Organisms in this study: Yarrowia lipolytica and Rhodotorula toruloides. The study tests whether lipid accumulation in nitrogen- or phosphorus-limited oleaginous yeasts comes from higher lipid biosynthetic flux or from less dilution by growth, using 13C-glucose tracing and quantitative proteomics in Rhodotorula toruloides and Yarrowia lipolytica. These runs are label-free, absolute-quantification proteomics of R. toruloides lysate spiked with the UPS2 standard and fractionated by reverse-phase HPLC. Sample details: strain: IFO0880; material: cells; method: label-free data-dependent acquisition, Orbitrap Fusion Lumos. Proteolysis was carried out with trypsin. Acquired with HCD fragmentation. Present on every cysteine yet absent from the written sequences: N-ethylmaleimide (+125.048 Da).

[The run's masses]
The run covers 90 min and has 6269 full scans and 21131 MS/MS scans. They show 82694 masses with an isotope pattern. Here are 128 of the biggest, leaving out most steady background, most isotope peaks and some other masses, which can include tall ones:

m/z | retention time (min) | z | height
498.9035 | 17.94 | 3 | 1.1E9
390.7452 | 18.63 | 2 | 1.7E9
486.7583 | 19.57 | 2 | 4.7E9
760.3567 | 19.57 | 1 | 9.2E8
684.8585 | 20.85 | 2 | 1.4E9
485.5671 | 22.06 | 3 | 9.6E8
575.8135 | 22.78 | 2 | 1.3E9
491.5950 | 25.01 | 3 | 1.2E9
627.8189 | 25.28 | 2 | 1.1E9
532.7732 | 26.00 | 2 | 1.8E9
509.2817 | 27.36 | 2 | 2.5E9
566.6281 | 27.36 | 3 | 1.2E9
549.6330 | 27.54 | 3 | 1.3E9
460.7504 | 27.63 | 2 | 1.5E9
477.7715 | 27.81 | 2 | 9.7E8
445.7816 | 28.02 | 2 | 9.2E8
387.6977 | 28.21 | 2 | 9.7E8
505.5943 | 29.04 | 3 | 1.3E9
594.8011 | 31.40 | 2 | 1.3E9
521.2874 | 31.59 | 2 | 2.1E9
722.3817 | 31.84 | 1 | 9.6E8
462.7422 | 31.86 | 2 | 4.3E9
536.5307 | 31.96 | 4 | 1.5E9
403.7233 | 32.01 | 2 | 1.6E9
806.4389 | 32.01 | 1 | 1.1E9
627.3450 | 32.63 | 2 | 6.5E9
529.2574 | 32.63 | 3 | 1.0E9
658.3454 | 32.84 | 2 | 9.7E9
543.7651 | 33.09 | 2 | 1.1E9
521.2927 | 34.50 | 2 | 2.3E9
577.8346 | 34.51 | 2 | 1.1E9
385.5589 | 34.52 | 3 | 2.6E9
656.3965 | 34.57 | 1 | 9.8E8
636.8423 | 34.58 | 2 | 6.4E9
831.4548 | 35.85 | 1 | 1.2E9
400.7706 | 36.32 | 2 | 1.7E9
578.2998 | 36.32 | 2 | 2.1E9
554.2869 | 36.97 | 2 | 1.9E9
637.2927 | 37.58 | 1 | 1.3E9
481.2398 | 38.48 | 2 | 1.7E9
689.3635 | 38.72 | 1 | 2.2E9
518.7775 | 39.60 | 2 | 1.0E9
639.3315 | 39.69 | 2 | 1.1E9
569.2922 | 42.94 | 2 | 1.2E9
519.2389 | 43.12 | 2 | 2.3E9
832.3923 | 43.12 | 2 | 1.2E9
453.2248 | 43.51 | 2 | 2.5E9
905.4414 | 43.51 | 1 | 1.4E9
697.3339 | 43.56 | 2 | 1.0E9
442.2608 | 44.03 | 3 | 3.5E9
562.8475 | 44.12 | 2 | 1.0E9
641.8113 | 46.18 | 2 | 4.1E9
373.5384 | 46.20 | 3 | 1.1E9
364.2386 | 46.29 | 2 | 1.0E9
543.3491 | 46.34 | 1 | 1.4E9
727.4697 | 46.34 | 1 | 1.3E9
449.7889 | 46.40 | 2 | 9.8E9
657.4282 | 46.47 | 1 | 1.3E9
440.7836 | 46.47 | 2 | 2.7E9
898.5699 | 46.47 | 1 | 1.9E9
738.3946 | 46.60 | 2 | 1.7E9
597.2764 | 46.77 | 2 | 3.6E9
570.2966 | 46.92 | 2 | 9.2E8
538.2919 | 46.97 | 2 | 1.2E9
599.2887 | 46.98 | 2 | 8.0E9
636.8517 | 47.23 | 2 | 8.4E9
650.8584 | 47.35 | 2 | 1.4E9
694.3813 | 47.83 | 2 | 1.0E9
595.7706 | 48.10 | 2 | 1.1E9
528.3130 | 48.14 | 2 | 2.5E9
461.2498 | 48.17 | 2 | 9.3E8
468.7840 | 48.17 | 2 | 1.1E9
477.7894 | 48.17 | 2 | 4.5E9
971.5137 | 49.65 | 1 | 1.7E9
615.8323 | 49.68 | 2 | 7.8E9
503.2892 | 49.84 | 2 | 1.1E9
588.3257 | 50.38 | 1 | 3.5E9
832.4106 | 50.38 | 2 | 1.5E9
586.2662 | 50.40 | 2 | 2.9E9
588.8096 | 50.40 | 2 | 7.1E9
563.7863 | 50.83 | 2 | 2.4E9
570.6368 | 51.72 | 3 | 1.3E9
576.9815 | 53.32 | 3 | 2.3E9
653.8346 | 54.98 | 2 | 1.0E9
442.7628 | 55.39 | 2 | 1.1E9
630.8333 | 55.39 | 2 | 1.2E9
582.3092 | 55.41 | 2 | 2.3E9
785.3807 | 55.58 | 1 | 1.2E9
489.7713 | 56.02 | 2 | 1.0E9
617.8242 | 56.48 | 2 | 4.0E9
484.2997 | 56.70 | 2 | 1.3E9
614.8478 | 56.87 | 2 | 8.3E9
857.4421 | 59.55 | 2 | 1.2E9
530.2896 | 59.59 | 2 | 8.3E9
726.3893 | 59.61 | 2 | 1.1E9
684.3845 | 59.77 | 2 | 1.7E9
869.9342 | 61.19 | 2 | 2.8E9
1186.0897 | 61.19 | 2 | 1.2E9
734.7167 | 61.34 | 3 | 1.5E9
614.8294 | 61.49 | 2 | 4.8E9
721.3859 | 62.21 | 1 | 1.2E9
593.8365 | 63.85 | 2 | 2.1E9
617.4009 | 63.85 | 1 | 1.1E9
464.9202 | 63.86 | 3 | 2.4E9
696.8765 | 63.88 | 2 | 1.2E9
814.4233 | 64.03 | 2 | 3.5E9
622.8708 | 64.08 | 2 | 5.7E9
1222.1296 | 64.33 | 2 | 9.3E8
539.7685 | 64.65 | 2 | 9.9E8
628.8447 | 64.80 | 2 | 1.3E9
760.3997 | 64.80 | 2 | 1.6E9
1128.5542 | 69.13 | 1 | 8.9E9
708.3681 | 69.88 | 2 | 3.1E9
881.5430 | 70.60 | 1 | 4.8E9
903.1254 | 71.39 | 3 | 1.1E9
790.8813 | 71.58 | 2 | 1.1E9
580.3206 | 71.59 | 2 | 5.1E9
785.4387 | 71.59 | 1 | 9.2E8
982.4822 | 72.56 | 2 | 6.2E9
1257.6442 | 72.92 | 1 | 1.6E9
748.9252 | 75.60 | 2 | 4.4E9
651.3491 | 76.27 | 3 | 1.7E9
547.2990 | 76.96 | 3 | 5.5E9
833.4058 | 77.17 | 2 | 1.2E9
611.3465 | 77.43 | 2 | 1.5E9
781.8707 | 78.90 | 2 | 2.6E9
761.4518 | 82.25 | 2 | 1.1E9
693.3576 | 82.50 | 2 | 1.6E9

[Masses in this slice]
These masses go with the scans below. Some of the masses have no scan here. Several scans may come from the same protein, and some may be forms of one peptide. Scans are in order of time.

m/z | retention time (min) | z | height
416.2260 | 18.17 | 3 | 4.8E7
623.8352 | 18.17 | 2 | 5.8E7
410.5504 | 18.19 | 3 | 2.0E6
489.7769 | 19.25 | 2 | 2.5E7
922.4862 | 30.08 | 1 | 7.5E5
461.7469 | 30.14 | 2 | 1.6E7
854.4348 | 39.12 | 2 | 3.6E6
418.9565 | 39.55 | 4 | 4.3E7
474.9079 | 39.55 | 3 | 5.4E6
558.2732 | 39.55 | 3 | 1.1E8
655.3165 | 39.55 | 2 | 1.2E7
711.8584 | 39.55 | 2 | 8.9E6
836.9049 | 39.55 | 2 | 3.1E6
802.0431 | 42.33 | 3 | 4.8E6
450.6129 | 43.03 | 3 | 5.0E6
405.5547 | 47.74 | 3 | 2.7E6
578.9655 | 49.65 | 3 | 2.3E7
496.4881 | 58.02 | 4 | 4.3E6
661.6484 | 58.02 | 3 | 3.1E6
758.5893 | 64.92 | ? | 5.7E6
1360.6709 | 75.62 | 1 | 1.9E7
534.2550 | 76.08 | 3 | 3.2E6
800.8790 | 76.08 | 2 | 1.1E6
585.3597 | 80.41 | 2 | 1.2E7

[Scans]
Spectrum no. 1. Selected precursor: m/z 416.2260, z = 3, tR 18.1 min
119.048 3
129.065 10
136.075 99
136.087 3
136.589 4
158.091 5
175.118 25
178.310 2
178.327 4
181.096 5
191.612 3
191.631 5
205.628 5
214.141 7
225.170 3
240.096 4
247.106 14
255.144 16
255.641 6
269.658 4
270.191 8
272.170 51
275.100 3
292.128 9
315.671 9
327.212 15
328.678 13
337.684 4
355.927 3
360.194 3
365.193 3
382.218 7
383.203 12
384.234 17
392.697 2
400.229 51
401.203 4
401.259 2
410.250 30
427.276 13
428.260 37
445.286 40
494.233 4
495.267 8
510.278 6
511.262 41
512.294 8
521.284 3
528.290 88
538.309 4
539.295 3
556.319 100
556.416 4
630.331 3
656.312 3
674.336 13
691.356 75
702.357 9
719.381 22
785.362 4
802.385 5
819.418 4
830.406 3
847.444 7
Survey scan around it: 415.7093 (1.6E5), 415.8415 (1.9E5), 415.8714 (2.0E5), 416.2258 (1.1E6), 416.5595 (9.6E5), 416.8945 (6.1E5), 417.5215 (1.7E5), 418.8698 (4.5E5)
Fragment annotation: [(136.075, "imm(Y)"), (136.589, "y2++"), (158.091, "y1-NH3"), (175.118, "y1"), (205.628, "b4-H2O++"), (255.144, "y2-NH3"), (269.658, "b5-H2O++"), (270.191, "b2"), (272.170, "y2"), (292.128, "int QY"), (327.212, "b3"), (360.194, "b6++"), (382.218, "y3-H2O"), (383.203, "y3-NH3"), (400.229, "y3"), (410.250, "b4-H2O"), (428.260, "b4"), (510.278, "y4-H2O"), (511.262, "y4-NH3"), (528.290, "y4"), (538.309, "b5-H2O"), (539.295, "b5-NH3"), (556.319, "b5"), (691.356, "y5"), (702.357, "b6-NH3"), (719.381, "b6"), (802.385, "y6-NH3"), (819.418, "y6"), (830.406, "b7-NH3"), (847.444, "b7")]
Candidate: RLGTQYQQPR
Assignment confidence: very high

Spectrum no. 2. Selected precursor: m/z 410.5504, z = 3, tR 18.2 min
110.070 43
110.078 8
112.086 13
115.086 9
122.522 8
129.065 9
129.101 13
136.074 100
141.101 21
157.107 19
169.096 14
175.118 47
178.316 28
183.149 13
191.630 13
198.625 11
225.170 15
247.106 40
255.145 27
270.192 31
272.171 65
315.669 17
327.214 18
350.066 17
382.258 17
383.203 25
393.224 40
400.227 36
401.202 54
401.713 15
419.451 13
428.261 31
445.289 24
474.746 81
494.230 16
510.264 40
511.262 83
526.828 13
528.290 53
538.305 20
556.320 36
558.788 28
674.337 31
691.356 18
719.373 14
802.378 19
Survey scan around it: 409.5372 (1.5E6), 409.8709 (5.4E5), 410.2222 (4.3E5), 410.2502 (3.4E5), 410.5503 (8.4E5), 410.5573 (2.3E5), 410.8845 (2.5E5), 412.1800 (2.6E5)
Relative to scan 1, this peptide measures about 17.03 Da lighter. Shared peaks include scan 1's b2, b3, b4, b5, b6, y1, y2 and y3. Shifted by that mass: scan 1's y4 to 511.262, y5 to 674.337, y6 to 802.378.
Fragment annotation: [(112.086, "imm(R-NH3)"), (136.074, "imm(Y)"), (157.107, "y1-H2O"), (175.118, "y1"), (255.145, "y2-NH3"), (270.192, "b2"), (272.171, "y2"), (327.214, "b3"), (383.203, "y3-NH3"), (400.227, "y3"), (428.261, "b4"), (494.230, "y4-NH3"), (511.262, "y4"), (538.305, "b5-H2O"), (556.320, "b5"), (674.337, "y5"), (719.373, "b6"), (802.378, "y6")]
Candidate: RLGTQYQ[-17.0265]QPR
Assignment confidence: moderate

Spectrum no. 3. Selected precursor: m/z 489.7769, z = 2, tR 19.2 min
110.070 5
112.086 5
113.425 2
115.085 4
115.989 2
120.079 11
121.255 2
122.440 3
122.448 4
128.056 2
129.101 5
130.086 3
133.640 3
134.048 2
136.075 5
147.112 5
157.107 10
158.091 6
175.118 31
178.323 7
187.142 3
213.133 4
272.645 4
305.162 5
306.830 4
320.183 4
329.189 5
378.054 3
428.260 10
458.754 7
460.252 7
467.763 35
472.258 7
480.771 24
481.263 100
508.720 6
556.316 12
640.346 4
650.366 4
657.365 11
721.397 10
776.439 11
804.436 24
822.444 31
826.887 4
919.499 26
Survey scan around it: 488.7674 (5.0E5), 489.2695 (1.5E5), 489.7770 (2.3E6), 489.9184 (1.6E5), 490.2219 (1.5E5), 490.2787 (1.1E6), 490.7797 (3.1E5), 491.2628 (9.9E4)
Fragment annotation: [(112.086, "imm(R-NH3)"), (120.079, "imm(F)"), (157.107, "y1-H2O"), (158.091, "y1-NH3"), (175.118, "y1"), (305.162, "y2-NH3"), (320.183, "b6-H2O++"), (329.189, "b3"), (428.260, "b4"), (480.771, "prec-H2O++"), (481.263, "prec-NH3++"), (556.316, "b5"), (640.346, "b6-NH3"), (650.366, "y5"), (657.365, "b6"), (721.397, "y6"), (776.439, "a7"), (804.436, "b7"), (822.444, "y7")]
Candidate: RTAVQTFR
Assignment confidence: very high

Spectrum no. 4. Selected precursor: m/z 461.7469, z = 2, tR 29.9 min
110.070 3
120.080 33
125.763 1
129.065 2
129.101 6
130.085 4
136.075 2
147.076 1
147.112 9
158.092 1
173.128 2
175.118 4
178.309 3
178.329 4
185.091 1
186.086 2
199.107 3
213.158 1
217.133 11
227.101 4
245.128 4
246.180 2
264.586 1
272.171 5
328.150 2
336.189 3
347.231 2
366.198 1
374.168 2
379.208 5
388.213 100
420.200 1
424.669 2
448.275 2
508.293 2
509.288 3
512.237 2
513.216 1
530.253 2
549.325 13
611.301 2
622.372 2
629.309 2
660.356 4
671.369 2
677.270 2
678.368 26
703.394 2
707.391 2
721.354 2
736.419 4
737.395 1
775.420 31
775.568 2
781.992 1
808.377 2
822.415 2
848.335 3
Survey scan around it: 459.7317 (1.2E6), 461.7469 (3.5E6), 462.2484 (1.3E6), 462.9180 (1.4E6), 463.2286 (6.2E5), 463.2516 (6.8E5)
Fragment annotation: [(120.080, "imm(F)"), (129.101, "y1-H2O"), (130.085, "y1-NH3"), (147.112, "y1"), (199.107, "int PE-CO"), (217.133, "a2"), (227.101, "int PE"), (245.128, "b2"), (246.180, "y2"), (328.150, "int PET"), (347.231, "y3"), (374.168, "b3"), (379.208, "y7-H2O++"), (388.213, "y7++"), (448.275, "y4"), (549.325, "y5"), (629.309, "int PETTTV"), (660.356, "y6-H2O"), (678.368, "y6"), (775.420, "y7")]
Candidate: FPETTTVK
Assignment confidence: very high

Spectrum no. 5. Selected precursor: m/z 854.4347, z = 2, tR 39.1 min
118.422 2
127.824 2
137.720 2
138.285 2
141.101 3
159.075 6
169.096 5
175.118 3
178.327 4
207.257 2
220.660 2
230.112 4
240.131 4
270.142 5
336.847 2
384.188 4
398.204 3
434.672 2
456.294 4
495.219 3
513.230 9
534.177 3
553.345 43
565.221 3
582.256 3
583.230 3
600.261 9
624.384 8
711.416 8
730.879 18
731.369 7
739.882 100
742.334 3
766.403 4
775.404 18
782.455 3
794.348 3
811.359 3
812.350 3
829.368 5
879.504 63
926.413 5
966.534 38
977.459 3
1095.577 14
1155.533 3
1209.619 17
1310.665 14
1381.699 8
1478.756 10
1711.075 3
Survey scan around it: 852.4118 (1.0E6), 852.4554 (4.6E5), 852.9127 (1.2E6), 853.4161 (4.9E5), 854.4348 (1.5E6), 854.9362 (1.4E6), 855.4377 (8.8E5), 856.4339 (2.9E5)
Fragment annotation: [(141.101, "int AP-CO"), (159.075, "b2"), (169.096, "int AP"), (175.118, "y1"), (230.112, "b3"), (270.142, "int PAT"), (384.188, "int PATN"), (398.204, "b5"), (456.294, "y4"), (513.230, "int PATNE"), (553.345, "y5"), (600.261, "int PATNES"), (624.384, "y6"), (711.416, "y7"), (730.879, "y15-H2O++"), (731.369, "y15-NH3++"), (739.882, "y15++"), (742.334, "b8"), (766.403, "y16-H2O++"), (775.404, "y16++"), (782.455, "y8"), (811.359, "b9-H2O"), (812.350, "b9-NH3"), (829.368, "b9"), (879.504, "y9"), (926.413, "b10"), (966.534, "y10"), (1095.577, "y11"), (1155.533, "b13"), (1209.619, "y12"), (1310.665, "y13"), (1381.699, "y14"), (1478.756, "y15")]
Candidate: SAAPATNESPASAPPLAR
Assignment confidence: very high

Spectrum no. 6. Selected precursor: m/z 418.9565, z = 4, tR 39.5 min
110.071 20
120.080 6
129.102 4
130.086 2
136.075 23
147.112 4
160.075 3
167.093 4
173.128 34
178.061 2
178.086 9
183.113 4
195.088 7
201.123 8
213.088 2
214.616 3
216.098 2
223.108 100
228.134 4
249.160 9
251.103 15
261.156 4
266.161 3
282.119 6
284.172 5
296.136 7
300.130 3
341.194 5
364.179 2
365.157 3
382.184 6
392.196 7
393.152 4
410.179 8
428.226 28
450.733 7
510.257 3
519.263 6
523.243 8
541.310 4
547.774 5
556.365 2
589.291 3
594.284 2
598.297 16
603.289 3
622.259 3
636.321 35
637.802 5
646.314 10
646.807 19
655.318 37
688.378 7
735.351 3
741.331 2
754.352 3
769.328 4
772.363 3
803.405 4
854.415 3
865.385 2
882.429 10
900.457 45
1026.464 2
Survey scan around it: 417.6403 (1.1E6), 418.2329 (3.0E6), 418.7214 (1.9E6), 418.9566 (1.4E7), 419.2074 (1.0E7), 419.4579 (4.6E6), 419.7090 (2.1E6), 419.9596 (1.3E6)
Fragment annotation: [(110.071, "imm(H)"), (120.080, "imm(F)"), (129.102, "y1-H2O"), (130.086, "y1-NH3"), (136.075, "imm(Y)"), (147.112, "y1"), (167.093, "int GH-CO"), (173.128, "int IS-CO"), (183.113, "int IS-H2O"), (195.088, "int GH"), (201.123, "int IS"), (213.088, "int PD"), (214.616, "y4++"), (216.098, "int NT"), (223.108, "a2"), (228.134, "int IN"), (251.103, "b2"), (266.161, "y2-H2O"), (282.119, "int SGH"), (284.172, "y2"), (296.136, "int TGH"), (341.194, "y3"), (410.179, "int NTGH"), (428.226, "y4"), (450.733, "y8++"), (510.257, "y9-H2O++"), (519.263, "y9++"), (541.310, "y5"), (547.774, "y10++"), (589.291, "y11-H2O++"), (598.297, "y11++"), (646.314, "y12-H2O++"), (646.807, "y12-NH3++"), (655.318, "y12++"), (688.378, "y6"), (803.405, "y7"), (900.457, "y8")]
Candidate: SYINTGHPDFISGHK
Assignment confidence: very high

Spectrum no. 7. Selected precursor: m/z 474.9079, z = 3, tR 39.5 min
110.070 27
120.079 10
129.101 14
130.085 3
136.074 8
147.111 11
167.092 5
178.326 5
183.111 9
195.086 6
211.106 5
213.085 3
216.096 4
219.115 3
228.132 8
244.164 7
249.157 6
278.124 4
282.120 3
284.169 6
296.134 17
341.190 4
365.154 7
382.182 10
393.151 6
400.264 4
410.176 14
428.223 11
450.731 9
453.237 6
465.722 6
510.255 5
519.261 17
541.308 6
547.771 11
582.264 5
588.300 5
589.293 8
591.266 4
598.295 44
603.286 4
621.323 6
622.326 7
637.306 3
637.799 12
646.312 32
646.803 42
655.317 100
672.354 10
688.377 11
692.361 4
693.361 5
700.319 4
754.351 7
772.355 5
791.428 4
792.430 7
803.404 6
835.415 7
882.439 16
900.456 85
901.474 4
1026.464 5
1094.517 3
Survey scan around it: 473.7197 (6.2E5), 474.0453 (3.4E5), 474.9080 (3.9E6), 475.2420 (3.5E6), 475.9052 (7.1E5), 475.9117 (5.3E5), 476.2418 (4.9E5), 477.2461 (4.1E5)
Compared with scan 6, this peptide measures about 250.10 Da lighter. The two peak together, so the shorter may have broken off the longer in the ion source. The peaks in common include that scan's y6, y7, y8, y8++, y9++, y10++, y11++ and y12++.
Fragment annotation: [(110.070, "imm(H)"), (120.079, "imm(F)"), (129.101, "y1-H2O"), (130.085, "y1-NH3"), (147.111, "y1"), (167.092, "int GH-CO"), (195.086, "int GH"), (211.106, "b2-NH3"), (213.085, "int PD"), (216.096, "int NT"), (228.132, "b2"), (278.124, "int TGH-H2O"), (282.120, "int SGH"), (284.169, "y2"), (296.134, "int TGH"), (341.190, "y3"), (410.176, "int NTGH"), (428.223, "y4"), (450.731, "y8++"), (510.255, "y9-H2O++"), (519.261, "y9++"), (541.308, "y5"), (547.771, "y10++"), (589.293, "y11-H2O++"), (598.295, "y11++"), (603.286, "b6-NH3"), (646.312, "y12-H2O++"), (646.803, "y12-NH3++"), (655.317, "y12++"), (688.377, "y6"), (803.404, "y7"), (882.439, "y8-H2O"), (900.456, "y8")]
Candidate: INTGHPDFISGHK
Assignment confidence: very high

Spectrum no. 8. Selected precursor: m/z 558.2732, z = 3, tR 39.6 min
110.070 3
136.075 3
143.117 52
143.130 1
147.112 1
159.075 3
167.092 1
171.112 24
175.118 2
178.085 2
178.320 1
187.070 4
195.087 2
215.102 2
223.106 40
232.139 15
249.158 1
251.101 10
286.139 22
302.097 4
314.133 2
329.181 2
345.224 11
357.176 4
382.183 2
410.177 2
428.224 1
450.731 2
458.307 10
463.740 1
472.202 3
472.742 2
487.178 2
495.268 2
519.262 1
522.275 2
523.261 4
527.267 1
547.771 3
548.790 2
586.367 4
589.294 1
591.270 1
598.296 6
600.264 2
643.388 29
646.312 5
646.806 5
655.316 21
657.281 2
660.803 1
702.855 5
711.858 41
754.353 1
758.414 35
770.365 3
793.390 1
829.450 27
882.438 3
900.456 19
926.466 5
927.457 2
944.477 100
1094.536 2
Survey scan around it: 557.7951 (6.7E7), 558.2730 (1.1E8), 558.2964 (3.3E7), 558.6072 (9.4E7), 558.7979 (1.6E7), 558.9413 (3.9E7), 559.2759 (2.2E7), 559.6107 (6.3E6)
Same neutral mass as scan 6, at another charge and at about the same time. Shared peaks include that scan's y1, y4, y8, y8++, y9++, y10++, y11++ and y12++.
Fragment annotation: [(110.070, "imm(H)"), (136.075, "imm(Y)"), (147.112, "y1"), (223.106, "a2"), (251.101, "b2"), (329.181, "int INT"), (410.177, "int NTGH"), (428.224, "y4"), (450.731, "y8++"), (519.262, "y9++"), (547.771, "y10++"), (589.294, "y11-H2O++"), (598.296, "y11++"), (646.312, "y12-H2O++"), (646.806, "y12-NH3++"), (655.316, "y12++"), (702.855, "y13-H2O++"), (711.858, "y13++"), (793.390, "y14++"), (882.438, "y8-H2O"), (900.456, "y8"), (1094.536, "y10")]
Candidate: SYINTGHPDFISGHK
Assignment confidence: very high

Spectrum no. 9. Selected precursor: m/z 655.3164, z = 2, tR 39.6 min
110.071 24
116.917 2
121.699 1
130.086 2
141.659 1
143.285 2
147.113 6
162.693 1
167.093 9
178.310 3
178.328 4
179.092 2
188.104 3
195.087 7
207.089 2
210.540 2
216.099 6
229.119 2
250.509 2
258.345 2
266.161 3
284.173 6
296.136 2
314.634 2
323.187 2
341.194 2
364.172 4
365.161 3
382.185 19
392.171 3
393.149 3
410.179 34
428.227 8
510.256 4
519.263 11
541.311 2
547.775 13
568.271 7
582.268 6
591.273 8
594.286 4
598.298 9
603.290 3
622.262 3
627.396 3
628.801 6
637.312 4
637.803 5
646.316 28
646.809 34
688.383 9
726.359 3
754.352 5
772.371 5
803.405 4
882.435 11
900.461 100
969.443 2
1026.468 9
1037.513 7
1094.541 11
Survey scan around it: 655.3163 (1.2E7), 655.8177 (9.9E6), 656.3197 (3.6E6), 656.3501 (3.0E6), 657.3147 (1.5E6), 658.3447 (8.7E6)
Relative to scan 7, this peptide measures about 113.08 Da lighter. The two peak together, so the shorter may have broken off the longer in the ion source. Shared peaks include that scan's y4, y5, y6, y7, y8, y9++, y10++ and y11++.
Fragment annotation: [(110.071, "imm(H)"), (130.086, "y1-NH3"), (147.113, "y1"), (167.093, "int GH-CO"), (188.104, "a2"), (195.087, "int GH"), (216.099, "b2"), (266.161, "y2-H2O"), (284.173, "y2"), (296.136, "int TGH"), (341.194, "y3"), (382.185, "a4"), (392.171, "b4-H2O"), (393.149, "b4-NH3"), (410.179, "b4"), (428.227, "y4"), (510.256, "y9-H2O++"), (519.263, "y9++"), (541.311, "y5"), (547.775, "y10++"), (582.268, "b11++"), (598.298, "y11++"), (622.262, "b6"), (646.316, "prec-H2O++"), (646.809, "prec-NH3++"), (688.383, "y6"), (803.405, "y7"), (900.461, "y8"), (969.443, "b9"), (1026.468, "b10"), (1037.513, "y9"), (1094.541, "y10")]
Candidate: NTGHPDFISGHK
Assignment confidence: very high

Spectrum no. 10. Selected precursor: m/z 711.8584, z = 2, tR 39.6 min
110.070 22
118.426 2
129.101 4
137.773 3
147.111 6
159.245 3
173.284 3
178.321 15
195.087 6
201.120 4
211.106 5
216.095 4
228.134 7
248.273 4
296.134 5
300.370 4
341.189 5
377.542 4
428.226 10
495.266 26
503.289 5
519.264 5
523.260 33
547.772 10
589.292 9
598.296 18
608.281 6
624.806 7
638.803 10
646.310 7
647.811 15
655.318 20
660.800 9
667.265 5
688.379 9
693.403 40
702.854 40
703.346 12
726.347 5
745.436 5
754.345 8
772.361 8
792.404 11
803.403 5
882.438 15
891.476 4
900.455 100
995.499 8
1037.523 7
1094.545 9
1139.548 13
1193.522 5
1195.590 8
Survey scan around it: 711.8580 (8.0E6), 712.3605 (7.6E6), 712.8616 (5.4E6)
Same neutral mass as scan 7, at another charge and at about the same time. The peaks in common include that scan's y4, y6, y7, y8, y9++, y10++, y11++ and y12++.
Fragment annotation: [(110.070, "imm(H)"), (129.101, "y1-H2O"), (147.111, "y1"), (195.087, "int GH"), (211.106, "b2-NH3"), (228.134, "b2"), (296.134, "int TGH"), (341.189, "y3"), (428.226, "y4"), (495.266, "a5"), (519.264, "y9++"), (523.260, "b5"), (547.772, "y10++"), (589.292, "y11-H2O++"), (598.296, "y11++"), (638.803, "b12++"), (646.310, "y12-H2O++"), (655.318, "y12++"), (688.379, "y6"), (702.854, "prec-H2O++"), (703.346, "prec-NH3++"), (803.403, "y7"), (882.438, "y8-H2O"), (900.455, "y8"), (995.499, "b9"), (1037.523, "y9"), (1094.545, "y10"), (1139.548, "b11"), (1195.590, "y11")]
Candidate: INTGHPDFISGHK
Assignment confidence: very high

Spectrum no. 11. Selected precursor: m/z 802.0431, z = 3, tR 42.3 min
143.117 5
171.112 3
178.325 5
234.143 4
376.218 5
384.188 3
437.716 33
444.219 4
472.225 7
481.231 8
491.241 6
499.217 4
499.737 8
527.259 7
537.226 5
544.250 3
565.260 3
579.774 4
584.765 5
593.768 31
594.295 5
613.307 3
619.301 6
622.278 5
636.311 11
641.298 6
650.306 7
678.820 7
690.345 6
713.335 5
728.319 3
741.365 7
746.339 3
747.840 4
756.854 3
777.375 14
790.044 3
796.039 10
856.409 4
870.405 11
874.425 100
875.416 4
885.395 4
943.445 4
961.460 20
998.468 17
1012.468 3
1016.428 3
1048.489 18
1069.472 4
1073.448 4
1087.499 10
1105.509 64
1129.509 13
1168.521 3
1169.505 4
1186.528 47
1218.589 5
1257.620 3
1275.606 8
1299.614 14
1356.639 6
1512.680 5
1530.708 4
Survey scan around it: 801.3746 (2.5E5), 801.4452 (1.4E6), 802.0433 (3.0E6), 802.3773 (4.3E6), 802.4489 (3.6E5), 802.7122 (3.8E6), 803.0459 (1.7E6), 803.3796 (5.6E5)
Fragment annotation: [(143.117, "int GI-CO"), (171.112, "int GI"), (234.143, "y2"), (376.218, "y4"), (384.188, "int PSAQ"), (437.716, "y9++"), (472.225, "y10-H2O++"), (481.231, "y10++"), (491.241, "y5"), (499.217, "int PSAQD"), (499.737, "b8++"), (544.250, "y12-H2O++"), (565.260, "b9++"), (584.765, "b10-H2O++"), (593.768, "b10++"), (594.295, "b5"), (619.301, "y6"), (641.298, "b11-H2O++"), (650.306, "b11++"), (678.820, "b12++"), (690.345, "y7"), (713.335, "b13-H2O++"), (741.365, "b6"), (756.854, "b14-H2O++"), (777.375, "y8"), (796.039, "prec-H2O+++"), (856.409, "y9-H2O"), (870.405, "b7"), (874.425, "y9"), (943.445, "y10-H2O"), (961.460, "y10"), (998.468, "b8"), (1048.489, "y11"), (1087.499, "y12-H2O"), (1105.509, "y12"), (1129.509, "b9"), (1168.521, "b10-H2O"), (1169.505, "b10-NH3"), (1186.528, "b10"), (1218.589, "y13"), (1257.620, "y14-H2O"), (1275.606, "y14"), (1299.614, "b11"), (1356.639, "b12"), (1512.680, "b14-H2O"), (1530.708, "b14")]
Candidate: LSQQHFEQMGIGSSPSAQDAASK
Assignment confidence: very high

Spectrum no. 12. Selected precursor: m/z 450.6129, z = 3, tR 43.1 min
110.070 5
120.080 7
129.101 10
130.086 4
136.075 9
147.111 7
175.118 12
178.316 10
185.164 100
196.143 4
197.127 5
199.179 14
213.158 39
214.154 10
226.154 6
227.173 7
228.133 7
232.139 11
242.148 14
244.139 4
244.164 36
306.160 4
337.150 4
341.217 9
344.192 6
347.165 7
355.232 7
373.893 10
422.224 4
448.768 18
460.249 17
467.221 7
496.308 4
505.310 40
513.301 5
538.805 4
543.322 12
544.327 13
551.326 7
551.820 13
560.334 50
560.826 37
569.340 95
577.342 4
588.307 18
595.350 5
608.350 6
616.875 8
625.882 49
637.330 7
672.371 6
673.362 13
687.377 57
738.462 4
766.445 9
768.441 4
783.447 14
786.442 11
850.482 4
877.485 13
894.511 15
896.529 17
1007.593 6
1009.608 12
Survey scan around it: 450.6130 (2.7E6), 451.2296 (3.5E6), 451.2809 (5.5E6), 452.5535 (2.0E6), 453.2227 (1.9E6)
Fragment annotation: [(129.101, "y1-H2O"), (130.086, "y1-NH3"), (147.111, "y1"), (185.164, "a2"), (199.179, "int LI-CO"), (213.158, "b2"), (214.154, "int LQ-CO"), (226.154, "y2-H2O"), (227.173, "int LI"), (228.133, "int IN"), (242.148, "int LQ"), (244.164, "y2"), (341.217, "b3"), (355.232, "int LQL"), (448.768, "y8++"), (496.308, "y9-H2O++"), (505.310, "y9++"), (513.301, "y5"), (560.334, "y10-H2O++"), (560.826, "y10-NH3++"), (569.340, "y10++"), (616.875, "y11-H2O++"), (625.882, "y11++"), (783.447, "y7"), (896.529, "y8"), (1009.608, "y9")]
Candidate: VLQLINRPATPK
Assignment confidence: very high

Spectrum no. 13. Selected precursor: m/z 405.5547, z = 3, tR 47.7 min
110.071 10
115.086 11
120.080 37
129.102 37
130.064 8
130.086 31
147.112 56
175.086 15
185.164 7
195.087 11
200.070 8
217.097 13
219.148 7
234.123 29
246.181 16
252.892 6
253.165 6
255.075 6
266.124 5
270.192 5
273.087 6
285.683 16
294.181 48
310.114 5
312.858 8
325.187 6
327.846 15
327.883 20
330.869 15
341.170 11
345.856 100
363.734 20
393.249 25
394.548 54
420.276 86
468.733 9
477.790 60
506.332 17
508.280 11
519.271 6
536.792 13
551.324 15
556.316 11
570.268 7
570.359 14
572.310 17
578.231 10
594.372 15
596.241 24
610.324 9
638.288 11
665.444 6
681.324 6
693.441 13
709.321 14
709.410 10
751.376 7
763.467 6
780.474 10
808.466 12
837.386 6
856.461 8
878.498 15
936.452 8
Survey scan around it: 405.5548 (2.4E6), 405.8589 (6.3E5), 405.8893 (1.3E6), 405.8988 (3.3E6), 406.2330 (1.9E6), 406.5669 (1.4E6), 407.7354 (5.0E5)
Fragment annotation: [(110.071, "imm(H)"), (115.086, "a2"), (120.080, "imm(F)"), (129.102, "y1-H2O"), (130.086, "y1-NH3"), (147.112, "y1"), (266.124, "int AGH"), (294.181, "y2"), (310.114, "int GHD"), (393.249, "y3"), (506.332, "y4"), (508.280, "y9++"), (536.792, "y10++"), (572.310, "y11++"), (578.231, "b7-H2O"), (596.241, "b7"), (709.321, "b8"), (763.467, "y7"), (878.498, "y8")]
Candidate: AAGHDSGLIVFK
Assignment confidence: very high

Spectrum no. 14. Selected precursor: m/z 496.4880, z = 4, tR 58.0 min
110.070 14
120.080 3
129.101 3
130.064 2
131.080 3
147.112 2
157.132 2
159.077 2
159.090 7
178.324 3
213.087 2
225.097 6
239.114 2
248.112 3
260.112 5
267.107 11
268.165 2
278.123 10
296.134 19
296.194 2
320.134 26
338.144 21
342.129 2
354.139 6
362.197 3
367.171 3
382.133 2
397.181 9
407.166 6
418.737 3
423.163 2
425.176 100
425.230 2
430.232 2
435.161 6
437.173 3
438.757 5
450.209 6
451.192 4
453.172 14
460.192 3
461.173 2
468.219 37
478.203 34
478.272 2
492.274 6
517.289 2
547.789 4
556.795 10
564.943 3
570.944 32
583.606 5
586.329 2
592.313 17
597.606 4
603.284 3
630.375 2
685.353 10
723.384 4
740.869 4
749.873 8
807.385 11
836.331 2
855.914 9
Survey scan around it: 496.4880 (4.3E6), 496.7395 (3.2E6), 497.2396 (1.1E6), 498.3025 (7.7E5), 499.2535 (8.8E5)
Fragment annotation: [(110.070, "imm(H)"), (120.080, "imm(F)"), (129.101, "y1-H2O"), (131.080, "a2"), (147.112, "y1"), (159.077, "b2"), (159.090, "imm(W)"), (342.129, "int PDE"), (362.197, "y6++"), (418.737, "y7++"), (430.232, "y4"), (492.274, "y8++"), (547.789, "y9-H2O++"), (556.795, "y9++"), (570.944, "y14+++"), (586.329, "y5"), (592.313, "y10++"), (685.353, "y11++"), (723.384, "y6"), (740.869, "y12-H2O++"), (749.873, "y12++"), (807.385, "y13++"), (855.914, "y14++")]
Candidate: ASNPDEWAEFLHRPGEK
Assignment confidence: very high

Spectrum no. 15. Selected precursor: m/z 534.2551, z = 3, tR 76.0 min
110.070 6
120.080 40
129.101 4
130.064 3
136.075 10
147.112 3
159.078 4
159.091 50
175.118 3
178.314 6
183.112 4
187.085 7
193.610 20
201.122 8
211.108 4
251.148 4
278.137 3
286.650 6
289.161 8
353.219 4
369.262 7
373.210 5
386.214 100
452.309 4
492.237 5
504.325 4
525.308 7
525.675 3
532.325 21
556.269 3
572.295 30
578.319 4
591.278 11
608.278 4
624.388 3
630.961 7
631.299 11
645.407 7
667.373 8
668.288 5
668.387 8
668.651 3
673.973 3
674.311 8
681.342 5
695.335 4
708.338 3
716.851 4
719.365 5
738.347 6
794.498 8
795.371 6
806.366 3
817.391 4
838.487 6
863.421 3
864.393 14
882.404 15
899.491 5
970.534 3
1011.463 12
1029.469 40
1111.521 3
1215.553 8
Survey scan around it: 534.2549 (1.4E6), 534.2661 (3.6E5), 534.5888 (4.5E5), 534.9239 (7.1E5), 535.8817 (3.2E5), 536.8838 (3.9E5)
Fragment annotation: [(120.080, "imm(F)"), (159.091, "imm(W)"), (175.118, "y1"), (193.610, "y4++"), (278.137, "y5-NH3++"), (286.650, "y5++"), (289.161, "y3"), (386.214, "y4"), (572.295, "y5"), (591.278, "b5"), (608.278, "b10++"), (719.365, "y6"), (738.347, "b6"), (795.371, "b7"), (863.421, "y8"), (864.393, "b8-H2O"), (882.404, "b8"), (1011.463, "b9-H2O"), (1029.469, "b9"), (1215.553, "b10")]
Candidate: KEEGFFGSFWPGGR
Assignment confidence: very high

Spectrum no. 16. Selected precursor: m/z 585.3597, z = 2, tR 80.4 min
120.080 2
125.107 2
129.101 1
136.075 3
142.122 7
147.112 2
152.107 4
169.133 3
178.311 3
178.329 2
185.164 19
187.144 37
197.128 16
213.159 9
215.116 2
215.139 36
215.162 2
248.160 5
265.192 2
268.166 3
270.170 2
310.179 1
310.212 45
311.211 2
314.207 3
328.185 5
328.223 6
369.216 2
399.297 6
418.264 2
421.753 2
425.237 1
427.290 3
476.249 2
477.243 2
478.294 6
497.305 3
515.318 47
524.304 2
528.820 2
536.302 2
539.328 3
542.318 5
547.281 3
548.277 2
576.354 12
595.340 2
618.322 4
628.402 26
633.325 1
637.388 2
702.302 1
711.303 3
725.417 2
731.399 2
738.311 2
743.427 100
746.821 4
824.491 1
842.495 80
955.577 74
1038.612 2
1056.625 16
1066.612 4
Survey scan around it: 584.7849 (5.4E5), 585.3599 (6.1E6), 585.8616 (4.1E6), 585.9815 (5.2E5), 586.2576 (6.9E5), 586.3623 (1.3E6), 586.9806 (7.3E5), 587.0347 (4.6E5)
Fragment annotation: [(129.101, "y1-H2O"), (147.112, "y1"), (185.164, "int LV-CO"), (187.144, "a2"), (197.128, "b2-H2O"), (213.159, "int LV"), (215.139, "b2"), (248.160, "y2"), (268.166, "int LPG"), (310.212, "b3-H2O"), (314.207, "int TLV"), (328.185, "int LVD"), (328.223, "b3"), (399.297, "a4"), (418.264, "y4"), (421.753, "y8++"), (425.237, "int VDLP"), (427.290, "b4"), (478.294, "y9++"), (497.305, "y5-H2O"), (515.318, "y5"), (524.304, "b5-H2O"), (528.820, "y10++"), (542.318, "b5"), (576.354, "prec-H2O++"), (628.402, "y6"), (637.388, "b6-H2O"), (725.417, "y7-H2O"), (743.427, "y7"), (824.491, "y8-H2O"), (842.495, "y8"), (955.577, "y9"), (1038.612, "y10-H2O"), (1056.625, "y10")]
Candidate: LTLVDLPGLTK
Assignment confidence: very high

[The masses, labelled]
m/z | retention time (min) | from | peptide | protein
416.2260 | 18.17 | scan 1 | RLGTQYQQPR | Coatomer subunit alpha (A0A061BGH0)
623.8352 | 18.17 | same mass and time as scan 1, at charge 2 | RLGTQYQQPR | Coatomer subunit alpha (A0A061BGH0)
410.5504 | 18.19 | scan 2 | RLGTQYQ[-17.0265]QPR (uncertain) | Coatomer subunit alpha (A0A061BGH0), if the peptide is right
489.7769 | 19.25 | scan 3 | RTAVQTFR | Coatomer subunit alpha (A0A061BGH0)
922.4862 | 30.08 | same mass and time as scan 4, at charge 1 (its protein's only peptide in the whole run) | FPETTTVK | Histone acetyltransferase type B catalytic subunit (A0A0K3CHL3) (rests on one peptide)
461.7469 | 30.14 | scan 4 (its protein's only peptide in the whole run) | FPETTTVK | Histone acetyltransferase type B catalytic subunit (A0A0K3CHL3) (rests on one peptide)
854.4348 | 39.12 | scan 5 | SAAPATNESPASAPPLAR | Subtelomeric hrmA-associated cluster protein AFUB-079030/YDR124W-like helical bundle domain-containing protein (A0A0K3CI95)
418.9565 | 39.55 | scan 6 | SYINTGHPDFISGHK | Vacuolar protein sorting-associated protein 1 (A0A0K3CH27)
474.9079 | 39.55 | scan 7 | INTGHPDFISGHK | Vacuolar protein sorting-associated protein 1 (A0A0K3CH27)
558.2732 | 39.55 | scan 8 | SYINTGHPDFISGHK | Vacuolar protein sorting-associated protein 1 (A0A0K3CH27)
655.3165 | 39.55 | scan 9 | NTGHPDFISGHK | Vacuolar protein sorting-associated protein 1 (A0A0K3CH27)
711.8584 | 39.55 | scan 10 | INTGHPDFISGHK | Vacuolar protein sorting-associated protein 1 (A0A0K3CH27)
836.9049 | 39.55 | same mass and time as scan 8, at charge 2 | SYINTGHPDFISGHK | Vacuolar protein sorting-associated protein 1 (A0A0K3CH27)
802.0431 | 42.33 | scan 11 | LSQQHFEQMGIGSSPSAQDAASK | Subtelomeric hrmA-associated cluster protein AFUB-079030/YDR124W-like helical bundle domain-containing protein (A0A0K3CI95)
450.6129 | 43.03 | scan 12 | VLQLINRPATPK | Vacuolar protein sorting-associated protein 1 (A0A0K3CH27)
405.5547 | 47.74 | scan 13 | AAGHDSGLIVFK | Coatomer subunit alpha (A0A061BGH0)
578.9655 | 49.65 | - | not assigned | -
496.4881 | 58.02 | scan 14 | ASNPDEWAEFLHRPGEK | Vacuolar protein sorting-associated protein 1 (A0A0K3CH27)
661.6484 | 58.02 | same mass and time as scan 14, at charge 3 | ASNPDEWAEFLHRPGEK | Vacuolar protein sorting-associated protein 1 (A0A0K3CH27)
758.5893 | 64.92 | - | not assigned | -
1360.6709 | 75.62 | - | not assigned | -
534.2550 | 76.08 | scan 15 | KEEGFFGSFWPGGR | Vacuolar protein sorting-associated protein 1 (A0A0K3CH27)
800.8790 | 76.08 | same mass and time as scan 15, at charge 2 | KEEGFFGSFWPGGR | Vacuolar protein sorting-associated protein 1 (A0A0K3CH27)
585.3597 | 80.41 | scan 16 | LTLVDLPGLTK | Vacuolar protein sorting-associated protein 1 (A0A0K3CH27)

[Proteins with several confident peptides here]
- Scans 1, 3 and 13: 3 peptides of Coatomer subunit alpha (RHTO0S_13e04566g, A0A061BGH0). These scans cover residues 287-294, 313-324 and 365-374 of its 1241 residues. Scan 2 may belong here too.
- Scans 5 and 11: 2 peptides of Subtelomeric hrmA-associated cluster protein AFUB-079030/YDR124W-like helical bundle domain-containing protein (FGENESH: predicted gene_10.62, A0A0K3CI95). These scans cover residues 468-485 and 618-640 of its 1048 residues.
- Scans 6, 7, 8, 9, 10, 12, 14, 15 and 16: 7 peptides of Vacuolar protein sorting-associated protein 1 (FGENESH: predicted gene_7.143, A0A0K3CH27). These scans cover residues 67-78, 96-112, 154-164, 507-521 and 567-580 of its 702 residues.